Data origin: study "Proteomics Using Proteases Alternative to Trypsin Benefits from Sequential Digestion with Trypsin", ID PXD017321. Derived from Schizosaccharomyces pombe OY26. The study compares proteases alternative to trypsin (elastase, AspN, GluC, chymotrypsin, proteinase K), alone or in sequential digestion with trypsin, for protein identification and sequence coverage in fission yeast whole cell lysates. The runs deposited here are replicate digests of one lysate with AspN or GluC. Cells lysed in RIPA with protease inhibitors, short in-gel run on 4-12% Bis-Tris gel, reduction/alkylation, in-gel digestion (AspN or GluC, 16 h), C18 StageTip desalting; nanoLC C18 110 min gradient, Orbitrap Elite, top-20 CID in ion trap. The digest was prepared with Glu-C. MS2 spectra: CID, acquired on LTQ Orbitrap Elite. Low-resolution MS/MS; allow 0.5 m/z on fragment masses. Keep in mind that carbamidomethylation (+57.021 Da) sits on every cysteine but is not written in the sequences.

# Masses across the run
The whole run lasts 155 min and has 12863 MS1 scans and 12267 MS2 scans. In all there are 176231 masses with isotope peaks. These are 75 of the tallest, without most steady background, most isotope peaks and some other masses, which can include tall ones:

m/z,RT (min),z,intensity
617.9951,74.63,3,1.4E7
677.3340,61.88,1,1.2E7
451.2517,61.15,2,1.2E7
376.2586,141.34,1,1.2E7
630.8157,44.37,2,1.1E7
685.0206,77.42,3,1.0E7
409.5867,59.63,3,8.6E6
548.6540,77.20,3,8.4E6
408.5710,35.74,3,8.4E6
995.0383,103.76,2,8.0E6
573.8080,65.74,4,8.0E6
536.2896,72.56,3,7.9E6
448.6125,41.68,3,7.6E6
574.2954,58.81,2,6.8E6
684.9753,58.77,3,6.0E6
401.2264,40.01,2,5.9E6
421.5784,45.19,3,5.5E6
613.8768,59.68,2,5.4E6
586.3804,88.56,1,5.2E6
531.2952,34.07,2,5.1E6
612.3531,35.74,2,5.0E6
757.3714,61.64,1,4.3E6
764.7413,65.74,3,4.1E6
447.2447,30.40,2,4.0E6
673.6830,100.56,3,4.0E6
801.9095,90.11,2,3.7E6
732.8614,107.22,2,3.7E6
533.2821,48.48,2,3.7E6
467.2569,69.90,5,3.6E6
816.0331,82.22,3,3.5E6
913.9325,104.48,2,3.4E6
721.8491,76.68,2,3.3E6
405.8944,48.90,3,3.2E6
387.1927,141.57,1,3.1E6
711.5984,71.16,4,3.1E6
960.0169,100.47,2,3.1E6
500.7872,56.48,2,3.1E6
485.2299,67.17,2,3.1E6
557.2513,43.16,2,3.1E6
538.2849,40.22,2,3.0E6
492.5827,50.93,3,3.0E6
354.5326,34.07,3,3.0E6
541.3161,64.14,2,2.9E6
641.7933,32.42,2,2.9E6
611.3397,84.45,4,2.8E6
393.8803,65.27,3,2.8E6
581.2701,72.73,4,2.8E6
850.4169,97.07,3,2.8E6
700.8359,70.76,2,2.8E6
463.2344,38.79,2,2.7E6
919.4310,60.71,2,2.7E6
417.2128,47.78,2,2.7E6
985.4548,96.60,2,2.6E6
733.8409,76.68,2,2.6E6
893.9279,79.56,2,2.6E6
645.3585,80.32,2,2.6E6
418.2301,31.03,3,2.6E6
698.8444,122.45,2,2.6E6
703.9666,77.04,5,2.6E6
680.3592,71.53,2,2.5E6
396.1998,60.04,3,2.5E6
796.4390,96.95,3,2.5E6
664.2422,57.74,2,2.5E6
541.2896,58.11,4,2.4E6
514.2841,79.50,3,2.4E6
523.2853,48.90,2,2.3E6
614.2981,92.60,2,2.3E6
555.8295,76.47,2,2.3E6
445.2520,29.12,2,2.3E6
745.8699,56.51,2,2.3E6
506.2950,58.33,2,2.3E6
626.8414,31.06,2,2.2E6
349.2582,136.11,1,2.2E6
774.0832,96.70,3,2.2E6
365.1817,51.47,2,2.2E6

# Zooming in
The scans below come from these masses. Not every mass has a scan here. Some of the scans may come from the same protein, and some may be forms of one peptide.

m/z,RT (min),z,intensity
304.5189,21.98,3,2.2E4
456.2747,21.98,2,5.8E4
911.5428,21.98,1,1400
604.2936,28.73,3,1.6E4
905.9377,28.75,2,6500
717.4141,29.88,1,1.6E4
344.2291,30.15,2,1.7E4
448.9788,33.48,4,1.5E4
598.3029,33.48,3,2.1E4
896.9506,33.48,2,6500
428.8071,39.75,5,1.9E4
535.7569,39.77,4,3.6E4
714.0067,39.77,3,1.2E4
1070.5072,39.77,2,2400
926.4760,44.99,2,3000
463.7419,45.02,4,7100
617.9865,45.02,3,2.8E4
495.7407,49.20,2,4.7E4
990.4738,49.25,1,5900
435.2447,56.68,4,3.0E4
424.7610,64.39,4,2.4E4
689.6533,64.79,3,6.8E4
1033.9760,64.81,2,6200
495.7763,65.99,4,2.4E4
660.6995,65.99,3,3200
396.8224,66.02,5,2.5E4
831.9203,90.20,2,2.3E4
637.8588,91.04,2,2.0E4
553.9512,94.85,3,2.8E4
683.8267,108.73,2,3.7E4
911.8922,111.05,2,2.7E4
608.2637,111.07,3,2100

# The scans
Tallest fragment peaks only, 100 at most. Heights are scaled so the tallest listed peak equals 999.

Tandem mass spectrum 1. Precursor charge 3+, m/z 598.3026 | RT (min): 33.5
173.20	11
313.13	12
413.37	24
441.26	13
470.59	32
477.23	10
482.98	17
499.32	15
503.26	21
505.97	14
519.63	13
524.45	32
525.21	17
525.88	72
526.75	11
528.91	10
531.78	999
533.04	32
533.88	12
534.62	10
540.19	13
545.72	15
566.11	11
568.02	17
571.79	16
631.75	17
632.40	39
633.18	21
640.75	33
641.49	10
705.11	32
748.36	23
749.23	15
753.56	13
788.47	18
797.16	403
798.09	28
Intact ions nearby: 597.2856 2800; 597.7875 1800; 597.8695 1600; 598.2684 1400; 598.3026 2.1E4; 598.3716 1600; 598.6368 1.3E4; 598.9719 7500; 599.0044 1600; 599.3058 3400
What each peak is: 503.26: y4, 413.37: y7^2 +GQH, 640.75: y11^2, 705.11: y12^2 +K, 748.36: y13^2 +S, 797.16: y14^2 +P, 531.78: y14^3
Best candidate: SIPSKQPTEGQHARQE (high, 99%)

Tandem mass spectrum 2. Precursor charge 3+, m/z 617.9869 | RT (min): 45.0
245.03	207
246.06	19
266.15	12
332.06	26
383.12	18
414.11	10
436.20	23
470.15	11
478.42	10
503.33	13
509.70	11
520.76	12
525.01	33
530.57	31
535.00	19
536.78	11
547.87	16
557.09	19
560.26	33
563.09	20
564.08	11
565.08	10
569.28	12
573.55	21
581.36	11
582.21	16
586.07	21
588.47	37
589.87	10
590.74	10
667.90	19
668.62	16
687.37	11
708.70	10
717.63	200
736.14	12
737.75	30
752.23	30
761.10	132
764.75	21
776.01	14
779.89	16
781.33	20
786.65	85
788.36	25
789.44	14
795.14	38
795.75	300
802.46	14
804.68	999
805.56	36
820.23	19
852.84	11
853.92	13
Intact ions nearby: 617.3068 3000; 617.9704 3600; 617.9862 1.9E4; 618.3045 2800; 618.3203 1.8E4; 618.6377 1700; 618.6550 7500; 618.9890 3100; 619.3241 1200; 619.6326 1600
What each peak is: 245.03: y2 +PE, 332.06: y3 +S, 788.36: b7, 717.63: b13^2, 761.10: b14^2 +S, 804.68: b15^2 +S, 795.75: b15-H2O^2 or b15-NH3^2, 789.44: b7 13C
Best candidate: HKPQPSLKTTTDVSSPE (high, 99%)

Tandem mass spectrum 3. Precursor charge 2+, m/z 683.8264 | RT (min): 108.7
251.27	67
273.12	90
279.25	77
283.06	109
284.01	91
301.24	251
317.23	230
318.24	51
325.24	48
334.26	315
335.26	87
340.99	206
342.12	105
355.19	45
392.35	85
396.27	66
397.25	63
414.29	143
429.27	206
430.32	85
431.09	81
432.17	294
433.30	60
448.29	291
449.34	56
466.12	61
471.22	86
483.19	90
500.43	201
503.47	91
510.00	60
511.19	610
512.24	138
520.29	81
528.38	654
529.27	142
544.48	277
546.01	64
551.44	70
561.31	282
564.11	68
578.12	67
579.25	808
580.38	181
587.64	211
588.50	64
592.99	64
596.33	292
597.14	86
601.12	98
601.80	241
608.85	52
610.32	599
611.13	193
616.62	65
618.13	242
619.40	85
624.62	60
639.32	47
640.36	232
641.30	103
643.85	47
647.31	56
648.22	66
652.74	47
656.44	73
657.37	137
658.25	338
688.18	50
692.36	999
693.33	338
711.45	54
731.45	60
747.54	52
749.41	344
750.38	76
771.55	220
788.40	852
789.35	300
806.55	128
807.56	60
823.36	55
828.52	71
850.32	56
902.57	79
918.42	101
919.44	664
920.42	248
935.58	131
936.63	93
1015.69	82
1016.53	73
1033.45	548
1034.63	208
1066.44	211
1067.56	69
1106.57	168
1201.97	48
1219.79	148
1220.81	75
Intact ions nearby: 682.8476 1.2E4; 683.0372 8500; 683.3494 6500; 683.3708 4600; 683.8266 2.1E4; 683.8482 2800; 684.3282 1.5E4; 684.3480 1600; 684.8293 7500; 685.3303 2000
What each peak is: 334.26: y2 +WE, 448.29: y3 +N, 788.40: y7, 935.58: y8 +F, 1066.44: y9 +M, 301.24: b3 +DGK, 432.17: b4 +M, 579.25: b5 +F, 692.36: b6 +I, 749.41: b7 +G, 919.44: b9 +GL, 1033.45: b10 +N, 610.32: b11^2 +W, 658.25: y6-NH3, 918.42: y8-NH3, 283.06: b3-H2O, 731.45: b7-H2O, 273.12: a3, 561.31: y4 or b5-H2O, 433.30: b4 13C, 449.34: y3 13C, 580.38: b5 13C, 693.33: b6 13C, 750.38: b7 13C, 789.35: y7 13C, 920.42: b9 13C, 936.63: y8 13C, 1034.63: b10 13C, 1067.56: y9 13C
Best candidate: DGKMFIGGLNWE (high, 99%)

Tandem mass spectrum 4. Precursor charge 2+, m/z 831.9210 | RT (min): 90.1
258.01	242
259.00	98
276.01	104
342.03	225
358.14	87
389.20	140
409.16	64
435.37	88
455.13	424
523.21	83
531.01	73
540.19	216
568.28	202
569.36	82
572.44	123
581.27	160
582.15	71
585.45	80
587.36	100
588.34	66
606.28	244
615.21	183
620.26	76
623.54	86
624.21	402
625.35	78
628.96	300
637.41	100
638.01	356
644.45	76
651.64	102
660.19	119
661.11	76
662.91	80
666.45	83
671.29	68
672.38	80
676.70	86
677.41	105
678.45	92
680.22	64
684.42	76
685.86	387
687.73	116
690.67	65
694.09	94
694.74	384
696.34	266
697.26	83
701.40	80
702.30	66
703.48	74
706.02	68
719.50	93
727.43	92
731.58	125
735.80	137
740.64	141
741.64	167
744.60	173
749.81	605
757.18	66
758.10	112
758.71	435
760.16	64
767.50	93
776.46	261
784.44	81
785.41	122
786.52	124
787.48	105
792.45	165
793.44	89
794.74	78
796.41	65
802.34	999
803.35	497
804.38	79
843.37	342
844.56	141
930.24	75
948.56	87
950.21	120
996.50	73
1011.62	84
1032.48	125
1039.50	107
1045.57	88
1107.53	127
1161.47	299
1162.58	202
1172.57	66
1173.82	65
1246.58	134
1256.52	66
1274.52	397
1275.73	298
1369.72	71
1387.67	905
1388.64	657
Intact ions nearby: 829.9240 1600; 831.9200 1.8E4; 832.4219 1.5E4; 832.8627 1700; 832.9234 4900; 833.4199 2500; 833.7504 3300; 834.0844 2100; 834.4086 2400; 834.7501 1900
What each peak is: 276.01: y2 +QE, 389.20: y3 +L, 843.37: y7, 1039.50: y9 +PV, 523.21: b5, 624.21: b6 +T, 1032.48: b10, 1161.47: b11 +E, 1274.52: b12 +L, 638.01: b12^2, 1387.67: b13 +L, 258.01: y2-H2O, 606.28: b6-H2O, 802.34: b8-H2O, 1256.52: b12-H2O, 1369.72: b13-H2O, 358.14: a4, 1246.58: a12, 625.35: b6 13C, 803.35: b8-H2O 13C, 844.56: y7 13C, 1162.58: b11 13C, 1388.64: b13 13C
Best candidate: TNGIHTPVPDELLQE (high, 99%)

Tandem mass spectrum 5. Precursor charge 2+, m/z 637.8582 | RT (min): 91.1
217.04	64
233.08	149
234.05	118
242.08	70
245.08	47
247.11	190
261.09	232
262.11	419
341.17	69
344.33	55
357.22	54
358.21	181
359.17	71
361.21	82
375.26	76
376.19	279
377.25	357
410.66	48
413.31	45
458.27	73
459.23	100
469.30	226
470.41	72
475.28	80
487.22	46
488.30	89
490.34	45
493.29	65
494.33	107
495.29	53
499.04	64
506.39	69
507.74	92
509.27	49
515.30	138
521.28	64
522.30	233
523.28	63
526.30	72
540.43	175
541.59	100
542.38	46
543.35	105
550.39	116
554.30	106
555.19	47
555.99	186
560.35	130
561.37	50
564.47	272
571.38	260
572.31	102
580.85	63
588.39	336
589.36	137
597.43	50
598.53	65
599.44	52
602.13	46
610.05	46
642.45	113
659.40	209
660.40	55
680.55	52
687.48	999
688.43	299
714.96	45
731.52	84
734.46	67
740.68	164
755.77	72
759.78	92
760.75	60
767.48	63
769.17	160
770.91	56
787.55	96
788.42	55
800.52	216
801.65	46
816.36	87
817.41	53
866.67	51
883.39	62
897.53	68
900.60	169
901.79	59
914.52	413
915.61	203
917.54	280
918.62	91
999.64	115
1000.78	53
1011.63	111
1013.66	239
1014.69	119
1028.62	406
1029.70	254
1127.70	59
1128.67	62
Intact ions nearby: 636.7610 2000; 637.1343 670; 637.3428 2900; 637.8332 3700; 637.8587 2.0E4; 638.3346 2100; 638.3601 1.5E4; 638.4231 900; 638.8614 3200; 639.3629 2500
What each peak is: 247.11: y2 +VE, 375.26: y3 +Q, 488.30: y4 +L, 687.48: y6 +AK, 800.52: y7 +I, 914.52: y8 +N, 1013.66: y9 +V, 262.11: b2 +FN, 361.21: b3 +V, 475.28: b4 +N, 588.39: b5 +I, 659.40: b6 +A, 787.55: b7 +K, 900.60: b8 +L, 1028.62: b9 +Q, 357.22: y3-H2O, 358.21: y3-NH3, 897.53: y8-NH3, 245.08: b2-NH3, 458.27: b4-NH3, 571.38: b5-NH3, 642.45: b6-NH3, 1011.63: b9-NH3, 560.35: a5, 564.47: y10^2 or b10^2, 572.31: b5-NH3 13C, 589.36: b5 13C, 660.40: b6 13C, 688.43: y6 13C, 788.42: b7 13C, 801.65: y7 13C, 901.79: b8 13C, 915.61: y8 13C, 1014.69: y9 13C, 1029.70: b9 13C
Best candidate: FNVNIAKLQVE (high, 98%)

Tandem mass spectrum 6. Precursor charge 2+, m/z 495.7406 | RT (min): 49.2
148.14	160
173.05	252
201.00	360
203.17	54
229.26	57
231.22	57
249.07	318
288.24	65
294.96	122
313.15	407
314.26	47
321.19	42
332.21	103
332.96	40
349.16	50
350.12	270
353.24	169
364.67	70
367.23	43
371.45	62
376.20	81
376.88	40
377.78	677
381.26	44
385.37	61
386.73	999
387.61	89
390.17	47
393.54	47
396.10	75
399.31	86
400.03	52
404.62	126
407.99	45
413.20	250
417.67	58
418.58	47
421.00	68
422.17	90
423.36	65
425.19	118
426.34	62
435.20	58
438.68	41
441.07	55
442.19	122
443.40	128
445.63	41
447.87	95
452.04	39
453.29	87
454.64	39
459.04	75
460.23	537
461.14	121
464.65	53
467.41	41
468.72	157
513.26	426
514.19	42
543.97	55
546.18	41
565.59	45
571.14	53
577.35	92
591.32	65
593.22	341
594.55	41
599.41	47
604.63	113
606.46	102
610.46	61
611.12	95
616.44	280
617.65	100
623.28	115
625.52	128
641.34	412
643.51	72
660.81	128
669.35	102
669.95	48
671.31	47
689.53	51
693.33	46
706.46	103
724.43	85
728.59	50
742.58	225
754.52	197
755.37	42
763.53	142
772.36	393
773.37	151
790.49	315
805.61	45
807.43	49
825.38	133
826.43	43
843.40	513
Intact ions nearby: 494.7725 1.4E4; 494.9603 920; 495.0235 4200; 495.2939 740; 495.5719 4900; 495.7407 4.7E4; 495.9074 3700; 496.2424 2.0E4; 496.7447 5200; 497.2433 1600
What each peak is: 148.14: y1 +E, 249.07: y2 +T, 350.12: y3 +T, 693.33: y6 +SQQ, 790.49: y7 +P, 201.00: b2 +SL, 513.26: b5 +PSQ, 641.34: b6 +Q, 843.40: b8 +TT, 367.23: b4-H2O, 623.28: b6-H2O, 724.43: b7-H2O, 825.38: b8-H2O, 173.05: a2, 514.19: b5 13C
Best candidate: SLPSQQTTE (high, 99%)

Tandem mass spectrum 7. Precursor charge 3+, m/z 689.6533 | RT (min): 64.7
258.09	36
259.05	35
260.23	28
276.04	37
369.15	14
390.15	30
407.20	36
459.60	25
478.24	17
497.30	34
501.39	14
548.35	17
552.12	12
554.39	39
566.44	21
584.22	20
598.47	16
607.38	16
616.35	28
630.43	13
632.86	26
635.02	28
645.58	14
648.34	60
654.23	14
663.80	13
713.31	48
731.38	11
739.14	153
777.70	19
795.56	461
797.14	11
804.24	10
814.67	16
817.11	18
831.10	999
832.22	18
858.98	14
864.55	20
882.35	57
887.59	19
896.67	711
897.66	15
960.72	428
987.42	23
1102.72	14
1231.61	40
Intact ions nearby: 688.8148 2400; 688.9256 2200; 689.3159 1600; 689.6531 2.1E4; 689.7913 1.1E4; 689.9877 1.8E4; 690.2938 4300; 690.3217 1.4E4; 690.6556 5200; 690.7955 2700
What each peak is: 276.04: y2 +QE, 407.20: y3 +M, 739.14: b13^2, 795.56: b14^2 +I, 831.10: b15^2 +A, 554.39: b15^3, 896.67: b16^2 +M, 960.72: b17^2 +Q, 258.09: y2-H2O, 390.15: y3-NH3, 713.31: b6-H2O
Best candidate: AYARRIADGEEEDIAMQE (high, 99%)

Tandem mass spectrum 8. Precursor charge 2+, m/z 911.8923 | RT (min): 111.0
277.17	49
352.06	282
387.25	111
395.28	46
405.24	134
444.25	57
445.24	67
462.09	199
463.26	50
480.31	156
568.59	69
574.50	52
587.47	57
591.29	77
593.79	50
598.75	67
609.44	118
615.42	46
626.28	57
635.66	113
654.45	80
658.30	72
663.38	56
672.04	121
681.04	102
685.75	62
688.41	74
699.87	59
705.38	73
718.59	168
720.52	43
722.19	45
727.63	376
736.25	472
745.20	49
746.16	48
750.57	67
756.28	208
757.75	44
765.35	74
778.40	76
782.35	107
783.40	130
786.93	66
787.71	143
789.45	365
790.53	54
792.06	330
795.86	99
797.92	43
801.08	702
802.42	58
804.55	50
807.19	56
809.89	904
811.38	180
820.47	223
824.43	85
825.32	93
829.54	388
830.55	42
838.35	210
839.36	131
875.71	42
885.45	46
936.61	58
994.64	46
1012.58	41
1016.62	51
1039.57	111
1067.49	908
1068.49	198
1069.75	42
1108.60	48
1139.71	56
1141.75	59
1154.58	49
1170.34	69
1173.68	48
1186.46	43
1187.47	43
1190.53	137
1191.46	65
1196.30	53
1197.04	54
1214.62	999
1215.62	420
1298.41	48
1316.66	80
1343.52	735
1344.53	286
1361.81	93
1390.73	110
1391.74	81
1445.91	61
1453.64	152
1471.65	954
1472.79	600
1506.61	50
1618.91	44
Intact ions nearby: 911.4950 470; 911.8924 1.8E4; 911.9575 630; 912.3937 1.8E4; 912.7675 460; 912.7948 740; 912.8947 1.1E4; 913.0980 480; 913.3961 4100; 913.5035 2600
What each peak is: 352.06: y3 +FGE, 480.31: y4 +Q, 609.44: y5 +E, 756.28: y6 +F, 1190.53: y9 +RDY, 1390.73: y11 +SL, 789.45: b7, 1067.49: b9 +DY, 1214.62: b10 +F, 1343.52: b11 +E, 1471.65: b12 +Q, 736.25: b12^2, 1618.91: b13 +F, 809.89: b13^2, 838.35: b14^2 +G, 462.09: y4-H2O, 591.29: y5-H2O, 615.42: b6-H2O, 1453.64: b12-H2O, 405.24: a4, 1039.57: a9, 790.53: b7 13C, 1068.49: b9 13C, 1191.46: y9 13C, 1215.62: b10 13C, 1344.53: b11 13C, 1391.74: y11 13C, 1472.79: b12 13C
Best candidate: TTDDSLRDYFEQFGE (high, 99%)

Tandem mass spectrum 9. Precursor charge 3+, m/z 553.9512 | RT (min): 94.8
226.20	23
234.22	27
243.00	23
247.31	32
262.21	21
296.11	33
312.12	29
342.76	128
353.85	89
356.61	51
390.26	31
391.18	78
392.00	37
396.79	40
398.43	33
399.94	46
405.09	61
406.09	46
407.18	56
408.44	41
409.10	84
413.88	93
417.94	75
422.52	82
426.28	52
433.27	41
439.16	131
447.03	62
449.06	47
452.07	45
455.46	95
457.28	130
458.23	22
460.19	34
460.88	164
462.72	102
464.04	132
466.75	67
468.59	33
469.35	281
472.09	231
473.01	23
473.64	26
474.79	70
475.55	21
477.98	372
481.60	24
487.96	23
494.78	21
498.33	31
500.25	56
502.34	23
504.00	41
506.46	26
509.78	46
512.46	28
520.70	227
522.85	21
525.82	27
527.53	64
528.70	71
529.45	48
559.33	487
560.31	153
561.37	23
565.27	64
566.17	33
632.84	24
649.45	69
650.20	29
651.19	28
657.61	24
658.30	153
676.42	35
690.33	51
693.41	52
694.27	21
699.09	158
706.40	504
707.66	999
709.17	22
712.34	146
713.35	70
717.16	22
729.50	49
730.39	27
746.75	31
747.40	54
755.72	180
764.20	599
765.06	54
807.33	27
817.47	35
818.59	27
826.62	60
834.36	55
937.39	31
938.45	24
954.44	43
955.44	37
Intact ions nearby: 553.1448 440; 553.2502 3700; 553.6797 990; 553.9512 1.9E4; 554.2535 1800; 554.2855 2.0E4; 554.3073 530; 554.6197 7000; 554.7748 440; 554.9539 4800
What each peak is: 502.34: y4, 559.33: y5 +G, 706.40: y6 +F, 353.85: y6^2, 834.36: y7 +Q, 565.27: b4, 712.34: b5 +F, 413.88: b6^2 +N, 954.44: b7 +Q, 477.98: b7^2, 658.30: b10^2 +FGR, 439.16: b10^3, 707.66: b11^2 +V, 472.09: b11^3, 764.20: b12^2 +L, 560.31: y5 13C, 713.35: b5 13C
Best candidate: FRNFFNQFGRVLD (high, 99%)

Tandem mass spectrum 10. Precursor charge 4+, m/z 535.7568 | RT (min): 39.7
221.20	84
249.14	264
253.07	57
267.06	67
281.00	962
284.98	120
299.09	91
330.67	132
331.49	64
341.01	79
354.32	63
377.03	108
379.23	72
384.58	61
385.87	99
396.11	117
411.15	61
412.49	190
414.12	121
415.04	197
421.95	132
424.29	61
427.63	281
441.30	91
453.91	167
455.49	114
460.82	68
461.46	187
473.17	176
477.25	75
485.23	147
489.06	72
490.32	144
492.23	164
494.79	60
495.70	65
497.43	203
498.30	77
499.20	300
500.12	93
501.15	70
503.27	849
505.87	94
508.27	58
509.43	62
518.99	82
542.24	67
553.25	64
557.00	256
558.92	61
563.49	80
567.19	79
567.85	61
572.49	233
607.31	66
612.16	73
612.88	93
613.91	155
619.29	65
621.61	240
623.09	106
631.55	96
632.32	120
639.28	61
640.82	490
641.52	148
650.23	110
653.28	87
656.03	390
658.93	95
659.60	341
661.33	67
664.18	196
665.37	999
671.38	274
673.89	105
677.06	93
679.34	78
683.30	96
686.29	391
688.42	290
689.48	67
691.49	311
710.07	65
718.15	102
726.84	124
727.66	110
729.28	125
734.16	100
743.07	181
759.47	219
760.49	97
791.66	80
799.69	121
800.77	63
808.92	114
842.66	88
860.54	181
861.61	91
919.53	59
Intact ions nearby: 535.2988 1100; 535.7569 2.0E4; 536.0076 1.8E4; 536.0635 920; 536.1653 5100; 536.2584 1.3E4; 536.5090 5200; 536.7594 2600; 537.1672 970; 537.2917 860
What each peak is: 414.12: y3 +EHE, 542.24: y4 +K, 385.87: y6^2 +NN, 572.49: y9^2 +DEE, 640.82: y10^2 +H, 691.49: y11^2 +T, 726.84: y12^2 +A, 688.42: b6, 759.47: b7 +A, 860.54: b8 +T, 499.20: b9^2 +H, 557.00: b10^2 +D, 621.61: b11^2 +E, 686.29: b12^2 +E, 743.07: b13^2 +N, 665.37: b17^3, 639.28: y5-NH3, 671.38: b6-NH3, 689.48: b6 13C, 760.49: b7 13C, 861.61: b8 13C
Best candidate: AARILYATHDEENNKEHE (high, 99%)

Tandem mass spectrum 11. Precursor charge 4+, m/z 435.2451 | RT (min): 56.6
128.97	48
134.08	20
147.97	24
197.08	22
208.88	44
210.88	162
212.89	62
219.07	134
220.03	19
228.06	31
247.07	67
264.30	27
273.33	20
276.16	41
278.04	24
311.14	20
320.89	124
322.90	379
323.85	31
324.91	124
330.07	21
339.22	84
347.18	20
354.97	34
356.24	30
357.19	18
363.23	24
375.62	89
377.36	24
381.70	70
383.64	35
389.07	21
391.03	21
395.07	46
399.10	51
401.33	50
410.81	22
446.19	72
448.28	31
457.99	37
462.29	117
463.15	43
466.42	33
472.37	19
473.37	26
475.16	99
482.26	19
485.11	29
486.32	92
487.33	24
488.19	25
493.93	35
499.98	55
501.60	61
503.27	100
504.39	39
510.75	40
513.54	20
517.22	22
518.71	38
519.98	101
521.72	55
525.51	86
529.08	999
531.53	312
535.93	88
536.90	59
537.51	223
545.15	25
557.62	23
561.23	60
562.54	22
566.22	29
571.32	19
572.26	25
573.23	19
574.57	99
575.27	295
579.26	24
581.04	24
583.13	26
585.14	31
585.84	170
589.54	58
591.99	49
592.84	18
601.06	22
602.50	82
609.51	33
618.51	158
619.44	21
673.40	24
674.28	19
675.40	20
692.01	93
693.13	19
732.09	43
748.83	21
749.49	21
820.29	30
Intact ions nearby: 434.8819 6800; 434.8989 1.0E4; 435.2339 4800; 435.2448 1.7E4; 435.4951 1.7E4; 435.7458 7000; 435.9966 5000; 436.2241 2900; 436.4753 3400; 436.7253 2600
What each peak is: 147.97: y1 +E, 276.16: y2 +K, 446.19: y4 +AV, 561.23: y5 +D, 531.53: y9^2, 575.27: y10^2 +S, 618.51: y11^2 +S, 692.01: y12^2 +F, 537.51: y14^3 +LN, 356.24: b3 +KLN, 503.27: b4 +F, 525.51: b9^2, 486.32: b4-NH3, 339.22: b3-NH3 or b6^2, 475.16: y8^2 or a4, 487.33: b4-NH3 13C, 504.39: b4 13C
Best candidate: KLNFSSLKMKDAVKE (high, 99%)

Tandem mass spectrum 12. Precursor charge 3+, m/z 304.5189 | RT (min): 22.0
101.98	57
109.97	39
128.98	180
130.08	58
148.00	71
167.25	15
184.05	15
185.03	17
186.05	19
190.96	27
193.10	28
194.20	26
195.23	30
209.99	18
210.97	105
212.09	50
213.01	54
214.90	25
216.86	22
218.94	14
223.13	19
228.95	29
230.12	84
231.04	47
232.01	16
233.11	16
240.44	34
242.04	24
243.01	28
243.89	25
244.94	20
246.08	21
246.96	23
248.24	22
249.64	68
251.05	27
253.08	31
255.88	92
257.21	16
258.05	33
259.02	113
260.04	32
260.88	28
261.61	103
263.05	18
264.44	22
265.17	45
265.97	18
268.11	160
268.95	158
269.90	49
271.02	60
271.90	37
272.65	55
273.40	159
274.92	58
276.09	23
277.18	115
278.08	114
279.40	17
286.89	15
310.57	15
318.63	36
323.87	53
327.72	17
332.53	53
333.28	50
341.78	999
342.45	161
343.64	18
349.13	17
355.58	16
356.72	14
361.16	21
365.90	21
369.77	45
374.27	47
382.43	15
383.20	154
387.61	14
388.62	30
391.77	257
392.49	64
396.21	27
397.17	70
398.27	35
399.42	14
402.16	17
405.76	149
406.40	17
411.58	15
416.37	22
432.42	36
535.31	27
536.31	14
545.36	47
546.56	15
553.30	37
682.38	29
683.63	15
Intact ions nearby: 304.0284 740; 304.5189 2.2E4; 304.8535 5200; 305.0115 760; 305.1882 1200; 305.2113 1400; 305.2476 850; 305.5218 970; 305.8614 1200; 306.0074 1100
What each peak is: 148.00: y1 +E, 545.36: y4 +LRK, 273.40: y4^2, 682.38: y5 +H, 341.78: y5^2, 405.76: y6^2 +K, 230.12: b2 +TK, 383.20: b6^2, 255.88: b6^3, 259.02: y2-NH3, 546.56: y4 13C
Best candidate: TKHLRKE (fairly high, 95%)

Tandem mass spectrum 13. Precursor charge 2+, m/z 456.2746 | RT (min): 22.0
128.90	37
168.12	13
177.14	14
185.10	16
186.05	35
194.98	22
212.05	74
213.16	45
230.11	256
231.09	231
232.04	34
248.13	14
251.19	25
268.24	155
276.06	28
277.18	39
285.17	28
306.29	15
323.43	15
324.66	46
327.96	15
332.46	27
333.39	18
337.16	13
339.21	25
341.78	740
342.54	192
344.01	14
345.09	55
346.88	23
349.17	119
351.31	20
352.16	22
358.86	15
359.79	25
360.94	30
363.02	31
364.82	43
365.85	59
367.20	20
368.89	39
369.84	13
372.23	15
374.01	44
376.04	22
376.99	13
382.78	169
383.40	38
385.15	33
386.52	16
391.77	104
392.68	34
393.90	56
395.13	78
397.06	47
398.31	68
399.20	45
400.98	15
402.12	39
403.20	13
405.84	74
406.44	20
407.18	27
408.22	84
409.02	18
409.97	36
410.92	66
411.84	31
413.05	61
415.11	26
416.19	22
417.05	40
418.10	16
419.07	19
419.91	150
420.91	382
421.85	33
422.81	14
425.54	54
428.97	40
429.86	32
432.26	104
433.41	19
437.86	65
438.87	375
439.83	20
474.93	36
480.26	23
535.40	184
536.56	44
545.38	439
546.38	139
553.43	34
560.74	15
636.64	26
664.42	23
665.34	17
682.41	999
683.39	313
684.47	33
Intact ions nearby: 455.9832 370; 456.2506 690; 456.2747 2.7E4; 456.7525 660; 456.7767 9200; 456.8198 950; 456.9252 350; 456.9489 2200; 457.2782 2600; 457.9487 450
Same neutral mass as scan 12, at another charge and at about the same time. Shared peaks include scan 12's b2, b6^2, y4, y5 and y5^2.
What each peak is: 276.06: y2 +KE, 432.26: y3 +R, 545.38: y4 +L, 682.41: y5 +H, 341.78: y5^2, 230.11: b2 +TK, 367.20: b3 +H, 480.26: b4 +L, 382.78: b6^2 +RK, 664.42: y5-H2O, 212.05: b2-H2O, 349.17: b3-H2O, 339.21: a3, 433.41: y3 13C, 546.38: y4 13C, 683.39: y5 13C
Best candidate: TKHLRKE (fairly high, 95%)

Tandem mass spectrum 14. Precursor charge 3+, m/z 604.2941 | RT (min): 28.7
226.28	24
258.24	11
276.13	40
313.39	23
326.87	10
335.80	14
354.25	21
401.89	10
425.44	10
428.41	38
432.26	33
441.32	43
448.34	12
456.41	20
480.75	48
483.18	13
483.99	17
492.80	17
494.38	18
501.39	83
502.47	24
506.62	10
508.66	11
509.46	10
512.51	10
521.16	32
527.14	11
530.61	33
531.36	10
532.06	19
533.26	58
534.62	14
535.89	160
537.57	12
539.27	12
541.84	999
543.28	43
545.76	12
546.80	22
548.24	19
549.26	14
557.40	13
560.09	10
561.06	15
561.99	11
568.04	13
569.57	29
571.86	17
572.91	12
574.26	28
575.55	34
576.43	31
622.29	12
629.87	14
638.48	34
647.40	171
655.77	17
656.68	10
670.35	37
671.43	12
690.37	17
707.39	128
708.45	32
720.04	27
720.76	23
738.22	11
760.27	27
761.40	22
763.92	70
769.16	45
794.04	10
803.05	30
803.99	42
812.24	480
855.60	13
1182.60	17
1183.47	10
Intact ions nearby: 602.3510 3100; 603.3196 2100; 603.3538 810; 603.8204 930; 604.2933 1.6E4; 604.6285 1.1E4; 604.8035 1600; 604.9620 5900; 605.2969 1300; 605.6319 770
What each peak is: 276.13: y2 +QE, 432.26: y3 +R, 533.26: y4 +T, 670.35: y5 +H, 428.41: y7^2 +GQ, 543.28: y9^2 +TE, 720.04: y12^2 +KQP, 812.24: y14^2 +PS, 541.84: y14^3, 501.39: b5, 803.05: y14-H2O^2, 535.89: y14-H2O^3, 502.47: b5 13C, 671.43: y5 13C
Best candidate: STPSKQPTEGQHTRQE (high, 99%)

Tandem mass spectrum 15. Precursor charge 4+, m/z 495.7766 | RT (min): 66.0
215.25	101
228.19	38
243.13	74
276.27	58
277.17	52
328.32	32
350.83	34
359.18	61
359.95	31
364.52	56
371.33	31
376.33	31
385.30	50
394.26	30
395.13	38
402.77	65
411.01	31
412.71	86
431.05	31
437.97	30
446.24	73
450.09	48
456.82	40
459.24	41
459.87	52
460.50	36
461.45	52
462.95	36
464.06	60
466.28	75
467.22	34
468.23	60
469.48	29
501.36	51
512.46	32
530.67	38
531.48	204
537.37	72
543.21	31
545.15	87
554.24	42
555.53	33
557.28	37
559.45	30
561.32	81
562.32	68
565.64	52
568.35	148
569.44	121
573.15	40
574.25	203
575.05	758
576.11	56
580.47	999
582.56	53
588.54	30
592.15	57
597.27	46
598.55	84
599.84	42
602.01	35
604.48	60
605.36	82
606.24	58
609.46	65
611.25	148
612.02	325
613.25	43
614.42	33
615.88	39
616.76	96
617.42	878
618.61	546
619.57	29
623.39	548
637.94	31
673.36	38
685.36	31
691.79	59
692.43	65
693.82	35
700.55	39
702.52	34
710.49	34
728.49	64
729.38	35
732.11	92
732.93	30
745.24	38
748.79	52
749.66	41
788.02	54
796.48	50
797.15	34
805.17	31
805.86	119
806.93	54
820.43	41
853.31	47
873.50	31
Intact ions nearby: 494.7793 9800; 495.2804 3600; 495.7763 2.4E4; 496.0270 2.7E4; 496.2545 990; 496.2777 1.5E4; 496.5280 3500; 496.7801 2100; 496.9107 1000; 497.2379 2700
Compared with scan 11, the neutral mass is about 242.13 Da heavier. Shared peaks include scan 11's y4, y5, y9^2 and y10^2. Moved by the same mass: that scan's b3 to 598.55 (b5 here).
What each peak is: 446.24: y4, 561.32: y5 +D, 820.43: y7 +MK, 531.48: y9^2 +LK, 575.05: y10^2 +S, 412.71: y11^3 +S, 805.86: y14^2 +LNF, 623.39: y16^3 +EK, 243.13: b2 +LE, 371.33: b3 +K, 598.55: b5 +LN, 612.02: b16^3, 215.25: a2
Best candidate: LEKLNFSSLKMKDAVKE (high, 99%)

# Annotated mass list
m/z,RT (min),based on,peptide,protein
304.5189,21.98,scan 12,TKHLRKE,SPBC2F12.05c
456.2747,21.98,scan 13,TKHLRKE,SPBC2F12.05c
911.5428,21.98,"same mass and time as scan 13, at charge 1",TKHLRKE,SPBC2F12.05c
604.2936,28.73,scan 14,STPSKQPTEGQHTRQE,SPBC2F12.05c
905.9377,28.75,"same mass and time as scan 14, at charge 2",STPSKQPTEGQHTRQE,SPBC2F12.05c
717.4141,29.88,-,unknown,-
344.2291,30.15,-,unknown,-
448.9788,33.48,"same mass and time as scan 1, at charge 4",SIPSKQPTEGQHARQE,SPBC2F12.05c
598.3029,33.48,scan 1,SIPSKQPTEGQHARQE,SPBC2F12.05c
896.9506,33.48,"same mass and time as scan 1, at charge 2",SIPSKQPTEGQHARQE,SPBC2F12.05c
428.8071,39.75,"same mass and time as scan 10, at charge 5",AARILYATHDEENNKEHE,pre10
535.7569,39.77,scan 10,AARILYATHDEENNKEHE,pre10
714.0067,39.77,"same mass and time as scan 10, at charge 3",AARILYATHDEENNKEHE,pre10
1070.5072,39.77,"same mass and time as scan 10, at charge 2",AARILYATHDEENNKEHE,pre10
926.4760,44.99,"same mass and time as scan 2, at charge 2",HKPQPSLKTTTDVSSPE,SPBC2F12.05c
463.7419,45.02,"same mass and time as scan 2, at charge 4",HKPQPSLKTTTDVSSPE,SPBC2F12.05c
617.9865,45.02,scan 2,HKPQPSLKTTTDVSSPE,SPBC2F12.05c
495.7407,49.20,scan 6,SLPSQQTTE,SPBC2F12.05c
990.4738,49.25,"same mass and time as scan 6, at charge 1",SLPSQQTTE,SPBC2F12.05c
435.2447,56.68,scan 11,KLNFSSLKMKDAVKE,pre10
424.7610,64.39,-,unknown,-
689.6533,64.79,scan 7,AYARRIADGEEEDIAMQE,pre10
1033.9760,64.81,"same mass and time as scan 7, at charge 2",AYARRIADGEEEDIAMQE,pre10
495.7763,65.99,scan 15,LEKLNFSSLKMKDAVKE,pre10
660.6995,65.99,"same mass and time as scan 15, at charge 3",LEKLNFSSLKMKDAVKE,pre10
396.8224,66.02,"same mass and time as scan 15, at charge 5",LEKLNFSSLKMKDAVKE,pre10
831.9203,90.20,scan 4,TNGIHTPVPDELLQE,pre10
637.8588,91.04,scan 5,FNVNIAKLQVE,SPBC2F12.05c
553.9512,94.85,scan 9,FRNFFNQFGRVLD,SPBC660.15
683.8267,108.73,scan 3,DGKMFIGGLNWE,SPBC660.15
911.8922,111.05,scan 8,TTDDSLRDYFEQFGE,SPBC660.15
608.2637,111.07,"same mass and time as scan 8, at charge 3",TTDDSLRDYFEQFGE,SPBC660.15

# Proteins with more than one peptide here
- Scans 1, 2, 5, 6, 12, 13 and 14: 6 peptides of Oxysterol-binding protein homolog C2F12.05c (SPBC2F12.05c, O14340). These scans cover residues 409-419, 602-618 and 679-726 of its 1310 residues.
- Scans 3, 8 and 9: 3 peptides of Uncharacterized RNA-binding protein C660.15 (SPBC660.15, O94432). These scans cover residues 162-188 and 263-275 of its 474 residues.
- Scans 4, 7, 10, 11 and 15: 5 peptides of Probable proteasome subunit alpha type-7 (pre10, O59770). These scans cover residues 175-209, 219-233 and 236-253 of its 253 residues.